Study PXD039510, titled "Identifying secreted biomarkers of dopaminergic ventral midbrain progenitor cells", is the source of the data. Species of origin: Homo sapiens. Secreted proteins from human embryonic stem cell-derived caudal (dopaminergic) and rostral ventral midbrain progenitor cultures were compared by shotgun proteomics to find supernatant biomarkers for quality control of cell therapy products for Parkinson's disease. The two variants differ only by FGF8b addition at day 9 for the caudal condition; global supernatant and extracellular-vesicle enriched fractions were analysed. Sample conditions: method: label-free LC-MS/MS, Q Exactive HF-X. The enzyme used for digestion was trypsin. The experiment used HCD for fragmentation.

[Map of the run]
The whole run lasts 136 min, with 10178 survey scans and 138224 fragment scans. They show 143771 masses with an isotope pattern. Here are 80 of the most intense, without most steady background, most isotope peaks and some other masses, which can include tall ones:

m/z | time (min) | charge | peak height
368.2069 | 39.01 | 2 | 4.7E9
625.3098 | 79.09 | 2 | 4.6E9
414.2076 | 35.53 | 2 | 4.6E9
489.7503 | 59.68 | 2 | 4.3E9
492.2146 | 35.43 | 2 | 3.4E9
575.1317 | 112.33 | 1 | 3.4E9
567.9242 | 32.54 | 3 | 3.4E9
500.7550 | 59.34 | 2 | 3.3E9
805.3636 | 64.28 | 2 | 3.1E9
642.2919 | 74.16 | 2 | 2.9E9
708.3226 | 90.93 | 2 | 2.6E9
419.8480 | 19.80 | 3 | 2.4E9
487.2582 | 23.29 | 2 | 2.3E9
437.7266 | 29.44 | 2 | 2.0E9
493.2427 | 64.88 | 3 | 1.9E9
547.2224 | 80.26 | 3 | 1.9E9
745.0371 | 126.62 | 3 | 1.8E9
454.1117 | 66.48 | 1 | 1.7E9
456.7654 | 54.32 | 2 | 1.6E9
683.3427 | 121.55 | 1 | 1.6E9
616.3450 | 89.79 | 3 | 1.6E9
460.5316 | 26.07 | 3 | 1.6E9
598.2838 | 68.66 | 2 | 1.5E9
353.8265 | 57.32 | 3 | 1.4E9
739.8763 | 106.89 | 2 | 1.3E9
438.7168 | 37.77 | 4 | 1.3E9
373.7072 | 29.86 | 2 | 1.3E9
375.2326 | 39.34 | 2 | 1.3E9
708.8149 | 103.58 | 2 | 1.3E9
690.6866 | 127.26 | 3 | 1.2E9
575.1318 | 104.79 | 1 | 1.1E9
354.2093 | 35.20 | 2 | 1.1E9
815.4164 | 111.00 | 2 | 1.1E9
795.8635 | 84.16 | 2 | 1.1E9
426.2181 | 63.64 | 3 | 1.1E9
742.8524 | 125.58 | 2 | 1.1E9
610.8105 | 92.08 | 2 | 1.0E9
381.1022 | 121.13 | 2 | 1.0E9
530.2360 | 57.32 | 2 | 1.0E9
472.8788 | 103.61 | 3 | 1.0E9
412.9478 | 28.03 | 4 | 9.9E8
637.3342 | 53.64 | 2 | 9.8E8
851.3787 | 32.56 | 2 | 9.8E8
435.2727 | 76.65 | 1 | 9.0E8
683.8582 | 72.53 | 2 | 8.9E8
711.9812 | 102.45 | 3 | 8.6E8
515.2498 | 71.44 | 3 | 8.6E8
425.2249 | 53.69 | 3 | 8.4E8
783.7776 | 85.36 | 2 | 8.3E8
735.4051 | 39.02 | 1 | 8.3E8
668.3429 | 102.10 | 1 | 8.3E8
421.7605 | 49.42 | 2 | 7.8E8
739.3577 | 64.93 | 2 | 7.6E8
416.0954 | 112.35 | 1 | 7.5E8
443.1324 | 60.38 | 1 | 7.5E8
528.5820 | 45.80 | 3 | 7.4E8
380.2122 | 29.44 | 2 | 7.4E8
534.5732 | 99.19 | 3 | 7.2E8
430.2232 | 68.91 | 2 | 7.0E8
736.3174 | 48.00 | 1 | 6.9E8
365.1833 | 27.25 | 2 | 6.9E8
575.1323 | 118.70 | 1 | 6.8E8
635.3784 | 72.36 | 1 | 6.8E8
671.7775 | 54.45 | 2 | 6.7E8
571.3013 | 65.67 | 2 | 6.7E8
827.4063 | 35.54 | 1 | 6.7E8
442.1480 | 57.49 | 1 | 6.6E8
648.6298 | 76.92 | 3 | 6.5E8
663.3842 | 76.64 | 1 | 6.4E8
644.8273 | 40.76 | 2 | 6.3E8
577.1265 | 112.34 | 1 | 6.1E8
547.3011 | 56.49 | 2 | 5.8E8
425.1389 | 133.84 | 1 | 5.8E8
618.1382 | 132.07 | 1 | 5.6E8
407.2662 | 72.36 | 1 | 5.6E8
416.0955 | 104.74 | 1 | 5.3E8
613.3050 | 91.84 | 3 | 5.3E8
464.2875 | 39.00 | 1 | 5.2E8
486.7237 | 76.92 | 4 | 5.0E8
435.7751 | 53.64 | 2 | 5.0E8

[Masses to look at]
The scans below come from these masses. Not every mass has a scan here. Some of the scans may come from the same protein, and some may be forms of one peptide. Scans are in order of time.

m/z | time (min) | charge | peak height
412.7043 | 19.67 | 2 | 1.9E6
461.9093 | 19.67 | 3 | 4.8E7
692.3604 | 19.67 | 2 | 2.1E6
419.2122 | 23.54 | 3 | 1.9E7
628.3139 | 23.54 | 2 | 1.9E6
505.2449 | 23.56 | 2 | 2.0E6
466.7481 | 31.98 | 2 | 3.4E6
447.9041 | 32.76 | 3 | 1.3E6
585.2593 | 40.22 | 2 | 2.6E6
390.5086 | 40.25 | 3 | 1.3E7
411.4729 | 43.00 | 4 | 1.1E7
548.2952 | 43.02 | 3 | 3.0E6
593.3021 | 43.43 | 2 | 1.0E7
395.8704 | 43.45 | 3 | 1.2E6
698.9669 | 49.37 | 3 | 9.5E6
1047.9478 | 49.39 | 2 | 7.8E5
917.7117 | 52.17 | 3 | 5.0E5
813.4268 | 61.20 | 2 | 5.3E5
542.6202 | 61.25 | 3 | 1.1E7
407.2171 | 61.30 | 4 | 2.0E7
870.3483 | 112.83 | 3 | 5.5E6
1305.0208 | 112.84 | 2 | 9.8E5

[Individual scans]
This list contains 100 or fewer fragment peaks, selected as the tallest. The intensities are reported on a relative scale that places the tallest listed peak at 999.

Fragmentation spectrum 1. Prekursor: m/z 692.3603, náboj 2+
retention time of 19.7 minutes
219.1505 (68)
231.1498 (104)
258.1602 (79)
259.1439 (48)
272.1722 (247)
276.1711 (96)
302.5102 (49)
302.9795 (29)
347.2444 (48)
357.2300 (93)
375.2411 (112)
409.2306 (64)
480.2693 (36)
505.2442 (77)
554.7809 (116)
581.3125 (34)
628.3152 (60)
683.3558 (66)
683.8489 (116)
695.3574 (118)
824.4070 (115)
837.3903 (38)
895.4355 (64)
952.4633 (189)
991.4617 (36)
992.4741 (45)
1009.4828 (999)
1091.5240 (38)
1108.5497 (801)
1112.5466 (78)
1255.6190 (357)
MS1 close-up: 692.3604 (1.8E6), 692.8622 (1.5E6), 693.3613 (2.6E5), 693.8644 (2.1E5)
Ions assigned: 258.1602 b2-H2O | 259.1439 b2-NH3 | 272.1722 y2 | 276.1711 b2 | 347.2444 a3 | 357.2300 b3-H2O | 375.2411 b3 | 409.2306 y3 | 480.2693 y4 | 505.2442 y10 2+ | 554.7809 y11 2+ | 581.3125 y5 | 628.3152 y12 2+ | 683.3558 precursor-H2O 2+ | 683.8489 precursor-NH3 2+ | 695.3574 y6 | 824.4070 y7 | 895.4355 y8 | 952.4633 y9 | 991.4617 y10-H2O | 1009.4828 y10 | 1091.5240 y11-NH3 | 1108.5497 y11 | 1112.5466 b11 | 1255.6190 y12
What it could be:
1. KFVGGAENTAHPR - firm
From: Insulin-like growth factor-binding protein 5 (IGFBP5, P24593)

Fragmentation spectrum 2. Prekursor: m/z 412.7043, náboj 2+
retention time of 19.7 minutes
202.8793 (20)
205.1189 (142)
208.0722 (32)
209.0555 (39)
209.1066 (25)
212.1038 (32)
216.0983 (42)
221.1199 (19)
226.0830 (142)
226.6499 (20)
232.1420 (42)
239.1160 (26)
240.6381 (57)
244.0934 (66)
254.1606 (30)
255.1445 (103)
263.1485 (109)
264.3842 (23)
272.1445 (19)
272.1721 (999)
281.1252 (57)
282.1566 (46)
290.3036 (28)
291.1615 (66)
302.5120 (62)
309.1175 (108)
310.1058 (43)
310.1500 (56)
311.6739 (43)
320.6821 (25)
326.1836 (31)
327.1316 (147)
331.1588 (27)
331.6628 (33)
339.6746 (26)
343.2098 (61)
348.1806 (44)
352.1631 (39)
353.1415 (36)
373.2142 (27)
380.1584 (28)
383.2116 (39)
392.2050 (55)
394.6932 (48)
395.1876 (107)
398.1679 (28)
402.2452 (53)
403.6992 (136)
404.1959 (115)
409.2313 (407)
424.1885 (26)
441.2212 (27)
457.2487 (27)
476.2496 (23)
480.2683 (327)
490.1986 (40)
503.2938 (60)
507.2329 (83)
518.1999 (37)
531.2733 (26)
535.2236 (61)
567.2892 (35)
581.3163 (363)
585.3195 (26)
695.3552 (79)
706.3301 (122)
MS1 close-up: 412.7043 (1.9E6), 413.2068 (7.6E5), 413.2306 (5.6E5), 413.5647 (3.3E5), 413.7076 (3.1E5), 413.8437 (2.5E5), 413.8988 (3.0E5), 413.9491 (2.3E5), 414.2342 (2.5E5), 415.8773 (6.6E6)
Against scan 1, the neutral mass is about 559.31 Da lighter. The two peak together, so the shorter may have broken off the longer in the ion source. Shared peaks include that scan's y2, y3, y4, y5 and y6.
Ions assigned: 216.0983 a2 | 226.0830 b2-H2O | 240.6381 y4 2+ | 244.0934 b2 | 254.1606 y2-H2O | 255.1445 y2-NH3 | 272.1721 y2 | 282.1566 y5-H2O 2+ | 291.1615 y5 2+ | 310.1500 internal-TAH | 327.1316 b3-H2O | 348.1806 y6 2+ | 392.2050 y3-NH3 | 398.1679 b4-H2O | 403.6992 precursor-H2O 2+ | 404.1959 precursor-NH3 2+ | 409.2313 y3 | 480.2683 y4 | 535.2236 b5-H2O | 581.3163 y5 | 695.3552 y6
What it could be:
1. ENTAHPR - firm
From: Insulin-like growth factor-binding protein 5 (IGFBP5, P24593)

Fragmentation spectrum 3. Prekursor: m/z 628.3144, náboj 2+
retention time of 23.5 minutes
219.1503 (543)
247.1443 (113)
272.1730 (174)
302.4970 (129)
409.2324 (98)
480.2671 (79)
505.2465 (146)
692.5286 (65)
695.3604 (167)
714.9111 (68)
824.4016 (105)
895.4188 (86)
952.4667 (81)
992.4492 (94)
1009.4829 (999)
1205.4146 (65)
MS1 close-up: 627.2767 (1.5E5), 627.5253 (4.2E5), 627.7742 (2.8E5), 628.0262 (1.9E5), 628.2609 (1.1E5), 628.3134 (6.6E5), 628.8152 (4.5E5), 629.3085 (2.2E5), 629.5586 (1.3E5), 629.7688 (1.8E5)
Against scan 1, this peptide measures about 128.09 Da lighter. The peaks in common include scan 1's y2, y3, y4, y6, y7, y9, y10 and y10 2+. Shifted by that mass: scan 1's b3 to 247.1443 (b2 here).
Ions assigned: 219.1503 a2 | 247.1443 b2 | 272.1730 y2 | 409.2324 y3 | 480.2671 y4 | 505.2465 y10 2+ | 695.3604 y6 | 824.4016 y7 | 952.4667 y9 | 992.4492 y10-NH3 | 1009.4829 y10
What it could be:
1. FVGGAENTAHPR - firm
From: Insulin-like growth factor-binding protein 5 (IGFBP5, P24593)

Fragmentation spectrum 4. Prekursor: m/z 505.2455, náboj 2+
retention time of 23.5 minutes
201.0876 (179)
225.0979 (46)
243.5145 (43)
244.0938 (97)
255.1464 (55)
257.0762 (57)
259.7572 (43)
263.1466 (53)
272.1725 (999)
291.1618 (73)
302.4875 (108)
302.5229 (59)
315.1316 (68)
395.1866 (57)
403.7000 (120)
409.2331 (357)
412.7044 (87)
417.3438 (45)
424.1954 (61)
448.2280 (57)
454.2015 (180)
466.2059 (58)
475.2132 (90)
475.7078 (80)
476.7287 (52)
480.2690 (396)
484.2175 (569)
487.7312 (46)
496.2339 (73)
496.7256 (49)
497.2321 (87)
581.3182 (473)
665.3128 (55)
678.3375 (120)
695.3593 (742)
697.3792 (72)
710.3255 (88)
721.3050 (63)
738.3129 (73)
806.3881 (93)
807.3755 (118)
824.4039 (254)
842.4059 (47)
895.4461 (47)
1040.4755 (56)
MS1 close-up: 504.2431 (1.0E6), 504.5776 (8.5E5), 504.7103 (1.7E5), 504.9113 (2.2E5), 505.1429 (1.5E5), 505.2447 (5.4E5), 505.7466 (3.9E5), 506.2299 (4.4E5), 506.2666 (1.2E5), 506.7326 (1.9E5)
Relative to scan 2, this peptide measures about 185.08 Da heavier. Recurring here: scan 2's y2, y3, y4, y5, y5 2+ and y6.
Ions assigned: 201.0876 internal-AE | 244.0938 internal-EN | 255.1464 y2-NH3 | 272.1725 y2 | 291.1618 y5 2+ | 315.1316 b4 | 403.7000 y7-H2O 2+ | 409.2331 y3 | 412.7044 y7 2+ | 424.1954 internal-NTAH | 448.2280 y8 2+ | 476.7287 y9 2+ | 480.2690 y4 | 496.2339 precursor-H2O 2+ | 496.7256 precursor-NH3 2+ | 581.3182 y5 | 678.3375 y6-NH3 | 695.3593 y6 | 710.3255 a8 | 738.3129 b8 | 806.3881 y7-H2O | 807.3755 y7-NH3 | 824.4039 y7 | 895.4461 y8
What it could be:
1. GGAENTAHPR - firm
From: Insulin-like growth factor-binding protein 5 (IGFBP5, P24593)

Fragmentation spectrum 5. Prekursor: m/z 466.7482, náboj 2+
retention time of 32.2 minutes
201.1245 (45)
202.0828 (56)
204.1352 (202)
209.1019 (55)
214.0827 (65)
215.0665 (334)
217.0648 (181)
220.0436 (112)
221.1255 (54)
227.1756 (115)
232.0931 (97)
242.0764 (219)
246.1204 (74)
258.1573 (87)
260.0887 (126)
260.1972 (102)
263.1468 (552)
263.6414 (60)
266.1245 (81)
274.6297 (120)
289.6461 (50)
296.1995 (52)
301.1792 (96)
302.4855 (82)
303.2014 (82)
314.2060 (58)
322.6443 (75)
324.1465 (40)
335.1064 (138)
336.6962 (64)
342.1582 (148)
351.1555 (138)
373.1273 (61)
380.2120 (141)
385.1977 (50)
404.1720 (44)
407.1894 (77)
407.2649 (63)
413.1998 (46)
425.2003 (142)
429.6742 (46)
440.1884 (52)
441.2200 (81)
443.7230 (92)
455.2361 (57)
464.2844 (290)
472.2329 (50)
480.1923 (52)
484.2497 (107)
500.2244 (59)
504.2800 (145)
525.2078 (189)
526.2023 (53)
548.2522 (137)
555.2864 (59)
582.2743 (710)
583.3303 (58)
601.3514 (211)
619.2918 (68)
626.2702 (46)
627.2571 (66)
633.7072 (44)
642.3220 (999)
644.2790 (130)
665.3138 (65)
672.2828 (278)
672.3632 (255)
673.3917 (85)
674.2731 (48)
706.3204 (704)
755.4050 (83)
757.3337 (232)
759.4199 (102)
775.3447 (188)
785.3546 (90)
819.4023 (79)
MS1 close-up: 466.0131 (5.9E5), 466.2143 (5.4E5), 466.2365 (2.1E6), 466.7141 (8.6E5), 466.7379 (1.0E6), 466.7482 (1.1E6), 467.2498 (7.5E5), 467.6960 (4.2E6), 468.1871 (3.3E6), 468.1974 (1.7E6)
Ions assigned: 227.1756 b2 | 258.1573 y2-CH4SO | 274.6297 y4 2+ | 296.1995 b3-H2O | 314.2060 b3 | 464.2844 b5-H2O | 484.2497 y4-CH4SO | 548.2522 y4 | 555.2864 y5-CH4SO | 619.2918 y5 | 642.3220 y6-CH4SO | 706.3204 y6 | 755.4050 y7-CH4SO | 819.4023 y7
What it could be:
1. IISAPEM[Oxidation]R - good
From: Insulin-like growth factor-binding protein 5 (IGFBP5, P24593)

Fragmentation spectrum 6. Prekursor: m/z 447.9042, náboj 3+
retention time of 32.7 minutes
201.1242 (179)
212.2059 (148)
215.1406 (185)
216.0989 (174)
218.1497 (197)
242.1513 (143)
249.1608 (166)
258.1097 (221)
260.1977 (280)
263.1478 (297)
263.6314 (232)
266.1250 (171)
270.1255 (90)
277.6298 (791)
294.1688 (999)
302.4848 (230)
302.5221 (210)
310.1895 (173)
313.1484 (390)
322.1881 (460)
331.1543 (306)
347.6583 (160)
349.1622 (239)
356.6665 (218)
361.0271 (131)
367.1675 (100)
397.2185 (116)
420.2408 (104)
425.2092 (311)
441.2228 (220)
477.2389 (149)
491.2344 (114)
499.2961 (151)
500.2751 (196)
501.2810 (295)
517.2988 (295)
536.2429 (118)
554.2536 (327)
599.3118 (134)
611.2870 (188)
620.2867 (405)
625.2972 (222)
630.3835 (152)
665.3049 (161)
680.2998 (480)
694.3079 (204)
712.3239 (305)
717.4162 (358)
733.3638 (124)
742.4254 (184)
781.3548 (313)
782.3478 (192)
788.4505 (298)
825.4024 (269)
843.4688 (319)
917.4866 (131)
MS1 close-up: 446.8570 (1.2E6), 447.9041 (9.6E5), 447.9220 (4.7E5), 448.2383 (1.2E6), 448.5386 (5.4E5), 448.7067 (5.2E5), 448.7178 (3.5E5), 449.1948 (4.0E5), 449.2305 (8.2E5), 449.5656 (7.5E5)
Ions assigned: 201.1242 internal-SL | 242.1513 internal-LQ | 258.1097 internal-QE | 260.1977 y2 | 277.6298 b4 2+ | 294.1688 b2 | 313.1484 b5 2+ | 347.6583 b6-H2O 2+ | 356.6665 b6 2+ | 397.2185 a3 | 425.2092 b3 | 477.2389 b8 2+ | 499.2961 y4-H2O | 500.2751 y4-NH3 | 517.2988 y4 | 536.2429 b4-H2O | 554.2536 b4 | 625.2972 b5 | 630.3835 y5 | 694.3079 b6-H2O | 712.3239 b6 | 717.4162 y6 | 788.4505 y7 | 825.4024 b7 | 917.4866 y8
What it could be:
1. RHMEASLQELK - firm
From: Insulin-like growth factor-binding protein 5 (IGFBP5, P24593)

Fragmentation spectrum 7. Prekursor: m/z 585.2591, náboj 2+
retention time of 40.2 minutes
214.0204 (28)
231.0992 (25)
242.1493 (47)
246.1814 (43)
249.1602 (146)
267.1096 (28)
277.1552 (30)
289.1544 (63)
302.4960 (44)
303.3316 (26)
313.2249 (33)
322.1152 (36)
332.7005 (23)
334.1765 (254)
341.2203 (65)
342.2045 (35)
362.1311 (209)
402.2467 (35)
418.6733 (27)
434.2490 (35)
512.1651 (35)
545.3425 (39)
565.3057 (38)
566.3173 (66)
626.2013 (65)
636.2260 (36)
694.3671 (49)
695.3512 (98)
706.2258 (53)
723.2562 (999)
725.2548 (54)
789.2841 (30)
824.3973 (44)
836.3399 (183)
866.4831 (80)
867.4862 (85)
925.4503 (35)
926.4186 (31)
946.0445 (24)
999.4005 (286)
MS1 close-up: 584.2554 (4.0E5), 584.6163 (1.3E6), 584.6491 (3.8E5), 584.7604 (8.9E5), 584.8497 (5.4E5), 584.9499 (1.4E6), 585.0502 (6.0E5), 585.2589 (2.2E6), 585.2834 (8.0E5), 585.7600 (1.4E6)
Ions assigned: 249.1602 internal-YL-CO | 277.1552 internal-YL | 334.1765 b3 | 362.1311 y5 2+ | 418.6733 y6 2+ | 512.1651 y3 | 626.2013 y4 | 706.2258 y5-NH3 | 723.2562 y5 | 836.3399 y6 | 999.4005 y7
What it could be:
1. AVYLPNC[Cysteinyl]DR - good
From: Insulin-like growth factor-binding protein 5 (IGFBP5, P24593)

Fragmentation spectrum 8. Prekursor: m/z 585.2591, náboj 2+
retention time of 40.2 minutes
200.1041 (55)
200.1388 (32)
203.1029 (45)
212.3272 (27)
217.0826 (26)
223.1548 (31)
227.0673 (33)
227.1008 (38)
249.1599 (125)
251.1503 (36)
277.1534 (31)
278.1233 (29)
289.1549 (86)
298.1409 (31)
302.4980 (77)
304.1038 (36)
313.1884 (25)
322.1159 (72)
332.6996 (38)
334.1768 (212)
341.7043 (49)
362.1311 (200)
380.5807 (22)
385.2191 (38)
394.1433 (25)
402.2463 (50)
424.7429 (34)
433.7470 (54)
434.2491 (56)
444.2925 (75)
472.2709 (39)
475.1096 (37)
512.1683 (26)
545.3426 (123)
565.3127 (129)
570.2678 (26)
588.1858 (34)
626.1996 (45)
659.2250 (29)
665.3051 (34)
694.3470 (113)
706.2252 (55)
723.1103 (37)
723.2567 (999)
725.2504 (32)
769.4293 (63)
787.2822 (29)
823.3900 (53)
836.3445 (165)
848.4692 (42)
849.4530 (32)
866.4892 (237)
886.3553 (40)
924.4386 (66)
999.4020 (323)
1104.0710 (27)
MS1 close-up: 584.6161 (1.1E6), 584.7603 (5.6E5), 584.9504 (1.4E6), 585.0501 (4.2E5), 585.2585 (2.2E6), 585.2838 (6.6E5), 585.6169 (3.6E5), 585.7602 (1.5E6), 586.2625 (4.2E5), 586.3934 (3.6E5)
Same precursor as scan 7 and at about the same time. Recurring here: scan 7's b3, y3, y4, y5, y5 2+, y6 and y7.
Ions assigned: 249.1599 internal-YL-CO | 277.1534 internal-YL | 334.1768 b3 | 362.1311 y5 2+ | 512.1683 y3 | 626.1996 y4 | 706.2252 y5-NH3 | 723.2567 y5 | 836.3445 y6 | 999.4020 y7
What it could be:
1. AVYLPNC[Cysteinyl]DR - good
From: Insulin-like growth factor-binding protein 5 (IGFBP5, P24593)

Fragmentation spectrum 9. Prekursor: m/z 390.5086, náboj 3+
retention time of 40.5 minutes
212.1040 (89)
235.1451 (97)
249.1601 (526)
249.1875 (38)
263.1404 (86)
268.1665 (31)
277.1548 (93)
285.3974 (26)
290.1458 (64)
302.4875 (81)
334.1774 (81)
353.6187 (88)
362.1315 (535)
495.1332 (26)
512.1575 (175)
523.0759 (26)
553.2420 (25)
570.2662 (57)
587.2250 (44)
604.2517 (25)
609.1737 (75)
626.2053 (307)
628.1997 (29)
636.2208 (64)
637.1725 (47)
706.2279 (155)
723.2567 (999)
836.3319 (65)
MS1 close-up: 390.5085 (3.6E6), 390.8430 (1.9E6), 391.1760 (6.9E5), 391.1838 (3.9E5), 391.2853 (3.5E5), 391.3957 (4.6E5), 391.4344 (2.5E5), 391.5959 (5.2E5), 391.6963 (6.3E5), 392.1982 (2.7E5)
Same neutral mass as scan 7, at another charge and at about the same time. Recurring here: that scan's b3, y3, y4, y5, y5 2+ and y6.
Ions assigned: 212.1040 internal-PN | 235.1451 internal-VY-CO | 249.1601 internal-YL-CO | 263.1404 internal-VY | 277.1548 internal-YL | 290.1458 y2 | 334.1774 b3 | 353.6187 y5-NH3 2+ | 362.1315 y5 2+ | 495.1332 y3-NH3 | 512.1575 y3 | 609.1737 y4-NH3 | 626.2053 y4 | 706.2279 y5-NH3 | 723.2567 y5 | 836.3319 y6
What it could be:
1. AVYLPNC[Cysteinyl]DR - good
From: Insulin-like growth factor-binding protein 5 (IGFBP5, P24593)

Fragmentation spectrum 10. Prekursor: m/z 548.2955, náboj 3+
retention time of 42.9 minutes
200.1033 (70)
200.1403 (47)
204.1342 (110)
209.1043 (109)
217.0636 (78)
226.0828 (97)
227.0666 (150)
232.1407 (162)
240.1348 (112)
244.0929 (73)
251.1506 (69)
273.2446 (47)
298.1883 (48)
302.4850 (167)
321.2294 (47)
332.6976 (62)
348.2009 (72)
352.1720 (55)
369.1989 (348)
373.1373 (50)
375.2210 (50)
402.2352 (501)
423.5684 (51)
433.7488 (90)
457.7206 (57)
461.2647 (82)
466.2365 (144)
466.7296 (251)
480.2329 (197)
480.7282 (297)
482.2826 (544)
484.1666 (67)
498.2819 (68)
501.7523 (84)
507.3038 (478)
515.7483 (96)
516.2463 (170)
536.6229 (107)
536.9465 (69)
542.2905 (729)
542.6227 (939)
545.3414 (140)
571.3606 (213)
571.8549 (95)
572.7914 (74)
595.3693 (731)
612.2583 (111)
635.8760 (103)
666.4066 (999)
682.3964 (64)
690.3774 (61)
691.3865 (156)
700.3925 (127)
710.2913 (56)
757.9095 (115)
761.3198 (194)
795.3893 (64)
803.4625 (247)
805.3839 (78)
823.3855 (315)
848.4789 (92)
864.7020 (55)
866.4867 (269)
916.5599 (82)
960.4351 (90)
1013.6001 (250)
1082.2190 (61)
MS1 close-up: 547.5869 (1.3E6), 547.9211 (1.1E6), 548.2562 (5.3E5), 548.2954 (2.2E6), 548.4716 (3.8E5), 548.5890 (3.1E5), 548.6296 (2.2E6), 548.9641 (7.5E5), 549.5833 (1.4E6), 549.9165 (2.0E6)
Ions assigned: 209.1043 internal-HA | 226.0828 b2-H2O | 227.0666 b2-NH3 | 232.1407 y2 | 244.0929 b2 | 251.1506 internal-LH | 298.1883 y5 2+ | 348.2009 internal-PLH | 352.1720 y3-NH3 | 369.1989 y3 | 373.1373 b3 | 402.2352 y7 2+ | 480.2329 b8-H2O 2+ | 480.7282 b8-NH3 2+ | 482.2826 y4 | 484.1666 b4-H2O | 507.3038 y9 2+ | 515.7483 b9-H2O 2+ | 516.2463 b9-NH3 2+ | 542.2905 precursor-H2O 3+ | 542.6227 precursor-NH3 3+ | 572.7914 b10-NH3 2+ | 595.3693 y5 | 612.2583 b5-H2O | 635.8760 y11 2+ | 666.4066 y6 | 691.3865 y12-H2O 2+ | 700.3925 y12 2+ | 710.2913 b6-NH3 | 757.9095 y13 2+ | 803.4625 y7 | 823.3855 b7-NH3 | 916.5599 y8 | 960.4351 b8-NH3 | 1013.6001 y9
What it could be:
1. QDEEKPLHALLHGR - firm
From: Insulin-like growth factor-binding protein 5 (IGFBP5, P24593)

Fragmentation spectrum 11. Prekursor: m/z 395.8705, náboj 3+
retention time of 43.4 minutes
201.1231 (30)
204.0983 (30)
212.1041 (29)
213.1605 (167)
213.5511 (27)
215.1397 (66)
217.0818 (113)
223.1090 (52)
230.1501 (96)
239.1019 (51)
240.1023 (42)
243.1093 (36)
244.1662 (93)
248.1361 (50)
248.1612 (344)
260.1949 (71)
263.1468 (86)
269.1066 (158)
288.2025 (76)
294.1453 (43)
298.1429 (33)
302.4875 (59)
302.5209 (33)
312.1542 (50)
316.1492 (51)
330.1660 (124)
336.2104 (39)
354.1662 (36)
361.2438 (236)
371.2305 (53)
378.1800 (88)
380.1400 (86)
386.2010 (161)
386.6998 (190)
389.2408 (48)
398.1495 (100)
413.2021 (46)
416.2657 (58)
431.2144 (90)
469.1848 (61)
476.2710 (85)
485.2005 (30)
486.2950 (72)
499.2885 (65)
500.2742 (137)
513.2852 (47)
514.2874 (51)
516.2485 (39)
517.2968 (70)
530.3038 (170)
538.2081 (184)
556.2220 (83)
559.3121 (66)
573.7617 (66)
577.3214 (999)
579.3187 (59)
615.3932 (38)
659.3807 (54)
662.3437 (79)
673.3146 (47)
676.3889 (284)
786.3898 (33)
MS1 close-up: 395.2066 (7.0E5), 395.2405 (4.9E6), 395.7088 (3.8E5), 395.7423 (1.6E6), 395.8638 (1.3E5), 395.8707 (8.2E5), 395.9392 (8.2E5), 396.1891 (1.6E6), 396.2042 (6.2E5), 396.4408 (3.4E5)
Against scan 6, the neutral mass is about 156.10 Da lighter. Shared peaks include that scan's y2 and y4. Shifted by that mass: scan 6's b3 to 269.1066 (b2 here), b4 to 398.1495 (b3 here), b5 to 469.1848 (b4 here), b6 to 556.2220 (b5 here).
Ions assigned: 260.1949 y2 | 269.1066 b2 | 371.2305 y3-H2O | 380.1400 b3-H2O | 389.2408 y3 | 398.1495 b3 | 469.1848 b4 | 499.2885 y4-H2O | 500.2742 y4-NH3 | 516.2485 y9-NH3 2+ | 517.2968 y4 | 538.2081 b5-H2O | 556.2220 b5
What it could be:
1. HMEASLQELK - firm
From: Insulin-like growth factor-binding protein 5 (IGFBP5, P24593)

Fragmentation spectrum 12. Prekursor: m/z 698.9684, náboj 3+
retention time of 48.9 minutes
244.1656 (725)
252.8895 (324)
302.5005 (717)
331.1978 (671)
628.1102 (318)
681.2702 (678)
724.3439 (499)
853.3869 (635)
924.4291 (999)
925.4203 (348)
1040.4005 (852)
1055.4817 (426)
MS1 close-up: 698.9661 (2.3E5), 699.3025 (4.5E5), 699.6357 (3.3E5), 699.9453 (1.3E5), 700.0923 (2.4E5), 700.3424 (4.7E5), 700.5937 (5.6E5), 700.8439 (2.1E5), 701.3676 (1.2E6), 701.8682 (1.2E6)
Ions assigned: 244.1656 y2 | 331.1978 y3 | 724.3439 y6 | 853.3869 y7 | 924.4291 y8 | 1040.4005 b9 | 1055.4817 y9
What it could be:
1. EHEEPTTSEMAEETYSPK - good
From: Insulin-like growth factor-binding protein 5 (IGFBP5, P24593)

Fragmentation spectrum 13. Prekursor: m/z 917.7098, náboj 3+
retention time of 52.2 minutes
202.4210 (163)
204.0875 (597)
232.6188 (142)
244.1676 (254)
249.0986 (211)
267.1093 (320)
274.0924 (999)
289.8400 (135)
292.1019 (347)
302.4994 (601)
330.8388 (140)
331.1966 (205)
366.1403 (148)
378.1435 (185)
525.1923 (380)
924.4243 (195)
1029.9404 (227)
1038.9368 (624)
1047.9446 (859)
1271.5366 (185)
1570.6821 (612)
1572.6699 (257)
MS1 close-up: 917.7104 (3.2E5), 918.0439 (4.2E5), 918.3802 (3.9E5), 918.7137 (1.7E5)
Ions assigned: none made
What it could be: no peptide assigned

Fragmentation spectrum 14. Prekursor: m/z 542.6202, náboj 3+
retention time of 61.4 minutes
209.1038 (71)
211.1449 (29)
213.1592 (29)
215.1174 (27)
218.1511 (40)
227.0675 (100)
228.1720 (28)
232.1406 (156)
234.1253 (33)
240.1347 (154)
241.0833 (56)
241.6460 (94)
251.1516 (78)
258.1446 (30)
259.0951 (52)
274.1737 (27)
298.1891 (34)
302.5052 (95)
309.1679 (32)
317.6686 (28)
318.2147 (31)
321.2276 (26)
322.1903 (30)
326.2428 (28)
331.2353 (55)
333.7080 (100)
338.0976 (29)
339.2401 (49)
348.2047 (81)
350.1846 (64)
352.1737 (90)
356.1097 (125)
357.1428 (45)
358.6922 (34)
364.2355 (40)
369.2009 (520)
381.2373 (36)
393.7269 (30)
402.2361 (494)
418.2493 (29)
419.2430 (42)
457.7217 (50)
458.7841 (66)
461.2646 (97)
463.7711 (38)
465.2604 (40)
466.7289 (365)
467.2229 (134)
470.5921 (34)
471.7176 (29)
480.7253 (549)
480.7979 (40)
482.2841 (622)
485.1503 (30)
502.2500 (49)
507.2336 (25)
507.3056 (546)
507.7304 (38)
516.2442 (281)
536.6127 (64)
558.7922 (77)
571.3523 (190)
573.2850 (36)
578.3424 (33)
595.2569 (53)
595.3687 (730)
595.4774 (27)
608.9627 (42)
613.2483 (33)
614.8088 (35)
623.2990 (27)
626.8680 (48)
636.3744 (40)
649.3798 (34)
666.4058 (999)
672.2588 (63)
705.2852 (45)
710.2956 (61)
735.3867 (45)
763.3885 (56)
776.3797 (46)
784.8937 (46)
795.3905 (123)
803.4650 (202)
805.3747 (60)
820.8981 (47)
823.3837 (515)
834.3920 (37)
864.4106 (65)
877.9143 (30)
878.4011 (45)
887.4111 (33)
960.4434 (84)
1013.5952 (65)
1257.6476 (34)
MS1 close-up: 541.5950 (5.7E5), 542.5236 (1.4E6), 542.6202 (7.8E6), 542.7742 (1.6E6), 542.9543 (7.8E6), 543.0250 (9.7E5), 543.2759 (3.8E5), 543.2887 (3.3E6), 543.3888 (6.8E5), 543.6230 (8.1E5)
Relative to scan 10, the neutral mass is about 17.03 Da lighter. Shared peaks include that scan's y4, y5, y5 2+, y6, y7, y7 2+, y9 and y9 2+. Moved by the same mass: that scan's b2 to 227.0675, b3 to 356.1097.
Ions assigned: 209.1038 internal-HA | 211.1449 internal-PL | 215.1174 y2-NH3 | 227.0675 b2 | 232.1406 y2 | 240.1347 internal-EK-H2O | 241.0833 internal-EE-H2O | 241.6460 y4 2+ | 251.1516 internal-LH | 258.1446 internal-EK | 259.0951 internal-EE | 298.1891 y5 2+ | 322.1903 internal-LHA | 333.7080 y6 2+ | 338.0976 b3-H2O | 339.2401 internal-KPL | 348.2047 internal-PLH | 352.1737 y3-NH3 | 356.1097 b3 | 364.2355 internal-LLH | 369.2009 y3 | 393.7269 y7-NH3 2+ | 402.2361 y7 2+ | 419.2430 internal-PLHA | 465.2604 y4-NH3 | 471.7176 b8-H2O 2+ | 480.7253 b8 2+ | 482.2841 y4 | 485.1503 b4 | 507.2336 b9-H2O 2+ | 507.3056 y9 2+ | 507.7304 b9-NH3 2+ | 516.2442 b9 2+ | 536.6127 precursor-H2O 3+ | 571.3523 y10 2+ | 578.3424 y5-NH3 | 595.3687 y5 | 613.2483 b5 | 626.8680 y11-H2O 2+ | 649.3798 y6-NH3 | 666.4058 y6 | 710.2956 b6 | 795.3905 a7 | 803.4650 y7 | 805.3747 b7-H2O | 823.3837 b7 | 960.4434 b8 | 1013.5952 y9 | 1257.6476 b11
What it could be:
1. [Gln->pyro-Glu]-QDEEKPLHALLHGR - firm
From: Insulin-like growth factor-binding protein 5 (IGFBP5, P24593)

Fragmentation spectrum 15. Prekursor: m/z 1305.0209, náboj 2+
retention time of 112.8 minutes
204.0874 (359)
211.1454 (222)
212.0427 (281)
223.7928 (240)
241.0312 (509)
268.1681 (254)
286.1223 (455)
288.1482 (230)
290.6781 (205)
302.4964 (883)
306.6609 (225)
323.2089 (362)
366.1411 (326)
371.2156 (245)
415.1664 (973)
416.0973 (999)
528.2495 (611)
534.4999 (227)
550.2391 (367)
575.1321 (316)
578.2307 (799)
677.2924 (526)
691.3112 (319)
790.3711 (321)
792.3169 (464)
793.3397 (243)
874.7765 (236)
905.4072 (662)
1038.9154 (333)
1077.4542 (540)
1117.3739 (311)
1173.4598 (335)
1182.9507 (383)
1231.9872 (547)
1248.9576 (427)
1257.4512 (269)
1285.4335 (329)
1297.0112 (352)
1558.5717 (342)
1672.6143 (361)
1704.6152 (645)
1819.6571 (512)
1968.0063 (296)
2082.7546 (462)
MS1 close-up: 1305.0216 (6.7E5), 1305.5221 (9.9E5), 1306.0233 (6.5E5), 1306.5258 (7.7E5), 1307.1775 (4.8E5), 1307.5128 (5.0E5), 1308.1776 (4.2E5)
Ions assigned: 211.1454 b2 | 268.1681 b3 | 286.1223 internal-PGM | 415.1664 internal-PGME | 528.2495 b5 | 578.2307 internal-PGMEY | 677.2924 internal-PGMEYV | 691.3112 b6 | 790.3711 b7 | 905.4072 b8 | 1077.4542 b10 | 1257.4512 y10 | 1704.6152 y14 | 1819.6571 y15
What it could be:
1. LPGMEYVDGDFQC[Cysteinyl]HTFDSSNVE - speculative
From: Insulin-like growth factor-binding protein 5 (IGFBP5, P24593), if the peptide is right

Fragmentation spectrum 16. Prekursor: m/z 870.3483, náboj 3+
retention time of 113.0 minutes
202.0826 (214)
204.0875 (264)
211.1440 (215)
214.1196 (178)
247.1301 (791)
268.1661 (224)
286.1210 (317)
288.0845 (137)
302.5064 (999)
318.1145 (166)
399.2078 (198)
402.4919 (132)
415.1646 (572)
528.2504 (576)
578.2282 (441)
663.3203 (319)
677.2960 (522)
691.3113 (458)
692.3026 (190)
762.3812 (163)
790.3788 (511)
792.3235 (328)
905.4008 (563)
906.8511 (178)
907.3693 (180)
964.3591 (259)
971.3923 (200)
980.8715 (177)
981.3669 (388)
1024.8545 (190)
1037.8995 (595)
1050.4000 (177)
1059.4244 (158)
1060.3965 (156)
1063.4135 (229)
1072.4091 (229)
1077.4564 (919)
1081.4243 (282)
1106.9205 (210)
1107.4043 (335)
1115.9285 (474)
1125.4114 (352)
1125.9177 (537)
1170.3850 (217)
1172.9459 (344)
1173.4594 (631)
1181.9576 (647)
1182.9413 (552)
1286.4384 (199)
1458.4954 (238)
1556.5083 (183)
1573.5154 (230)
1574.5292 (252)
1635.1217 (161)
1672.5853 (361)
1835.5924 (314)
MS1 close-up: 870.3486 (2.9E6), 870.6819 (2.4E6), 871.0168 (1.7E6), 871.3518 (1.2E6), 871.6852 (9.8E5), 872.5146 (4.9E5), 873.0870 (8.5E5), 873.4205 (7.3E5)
Ions assigned: 202.0826 internal-SN | 211.1440 b2 | 214.1196 internal-NV | 247.1301 y2 | 268.1661 b3 | 286.1210 internal-PGM | 288.0845 internal-DGD | 318.1145 internal-GME | 399.2078 b4 | 415.1646 internal-PGME | 528.2504 b5 | 578.2282 internal-PGMEY | 663.3203 a6 | 677.2960 internal-PGMEYV | 691.3113 b6 | 762.3812 a7 | 790.3788 b7 | 905.4008 b8 | 906.8511 b15 2+ | 971.3923 b16-H2O 2+ | 1037.8995 b17 2+ | 1072.4091 b18-H2O 2+ | 1077.4564 b10 | 1081.4243 b18 2+ | 1115.9285 b19-H2O 2+ | 1172.9459 b20-H2O 2+ | 1173.4594 b20-NH3 2+ | 1181.9576 b20 2+
What it could be:
1. LPGMEYVDGDFQC[Cysteinyl]HTFDSSNVE - fair
2. PLGMEYVDGDFQC[Cysteinyl]HTFDSSNVE - speculative
The order of two neighbouring residues is in doubt.
From: Insulin-like growth factor-binding protein 5 (IGFBP5, P24593), if the peptide is right

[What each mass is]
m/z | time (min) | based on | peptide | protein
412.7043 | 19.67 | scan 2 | ENTAHPR | IGFBP5
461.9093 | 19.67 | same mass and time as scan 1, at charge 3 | KFVGGAENTAHPR | IGFBP5
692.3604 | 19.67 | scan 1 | KFVGGAENTAHPR | IGFBP5
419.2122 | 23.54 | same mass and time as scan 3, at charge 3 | FVGGAENTAHPR | IGFBP5
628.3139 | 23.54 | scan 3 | FVGGAENTAHPR | IGFBP5
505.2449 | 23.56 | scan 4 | GGAENTAHPR | IGFBP5
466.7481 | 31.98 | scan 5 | IISAPEM[Oxidation]R | IGFBP5
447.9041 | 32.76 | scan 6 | RHMEASLQELK | IGFBP5
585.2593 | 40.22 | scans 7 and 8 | AVYLPNC[Cysteinyl]DR | IGFBP5
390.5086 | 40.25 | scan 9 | AVYLPNC[Cysteinyl]DR | IGFBP5
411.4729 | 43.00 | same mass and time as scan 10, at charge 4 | QDEEKPLHALLHGR | IGFBP5
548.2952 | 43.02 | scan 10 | QDEEKPLHALLHGR | IGFBP5
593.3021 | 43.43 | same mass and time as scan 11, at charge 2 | HMEASLQELK | IGFBP5
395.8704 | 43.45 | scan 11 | HMEASLQELK | IGFBP5
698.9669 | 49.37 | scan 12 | EHEEPTTSEMAEETYSPK | IGFBP5
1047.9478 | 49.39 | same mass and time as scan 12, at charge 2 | EHEEPTTSEMAEETYSPK | IGFBP5
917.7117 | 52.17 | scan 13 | unassigned | -
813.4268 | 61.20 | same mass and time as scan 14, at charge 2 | [Gln->pyro-Glu]-QDEEKPLHALLHGR | IGFBP5
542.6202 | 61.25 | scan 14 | [Gln->pyro-Glu]-QDEEKPLHALLHGR | IGFBP5
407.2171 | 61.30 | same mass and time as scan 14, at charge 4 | [Gln->pyro-Glu]-QDEEKPLHALLHGR | IGFBP5
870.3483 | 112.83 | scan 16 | LPGMEYVDGDFQC[Cysteinyl]HTFDSSNVE (uncertain) | IGFBP5, if the peptide is right
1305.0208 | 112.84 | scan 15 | LPGMEYVDGDFQC[Cysteinyl]HTFDSSNVE (only a guess) | IGFBP5, if the peptide is right

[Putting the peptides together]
- Scans 1, 2, 3, 4, 5, 6, 7, 8, 9, 10, 11, 12 and 14: 10 peptides of Insulin-like growth factor-binding protein 5 (IGFBP5, P24593). These scans cover residues 84-97, 118-135, 164-184, 194-204 and 213-221 of its 272 residues. Scans 15 and 16 may belong here too.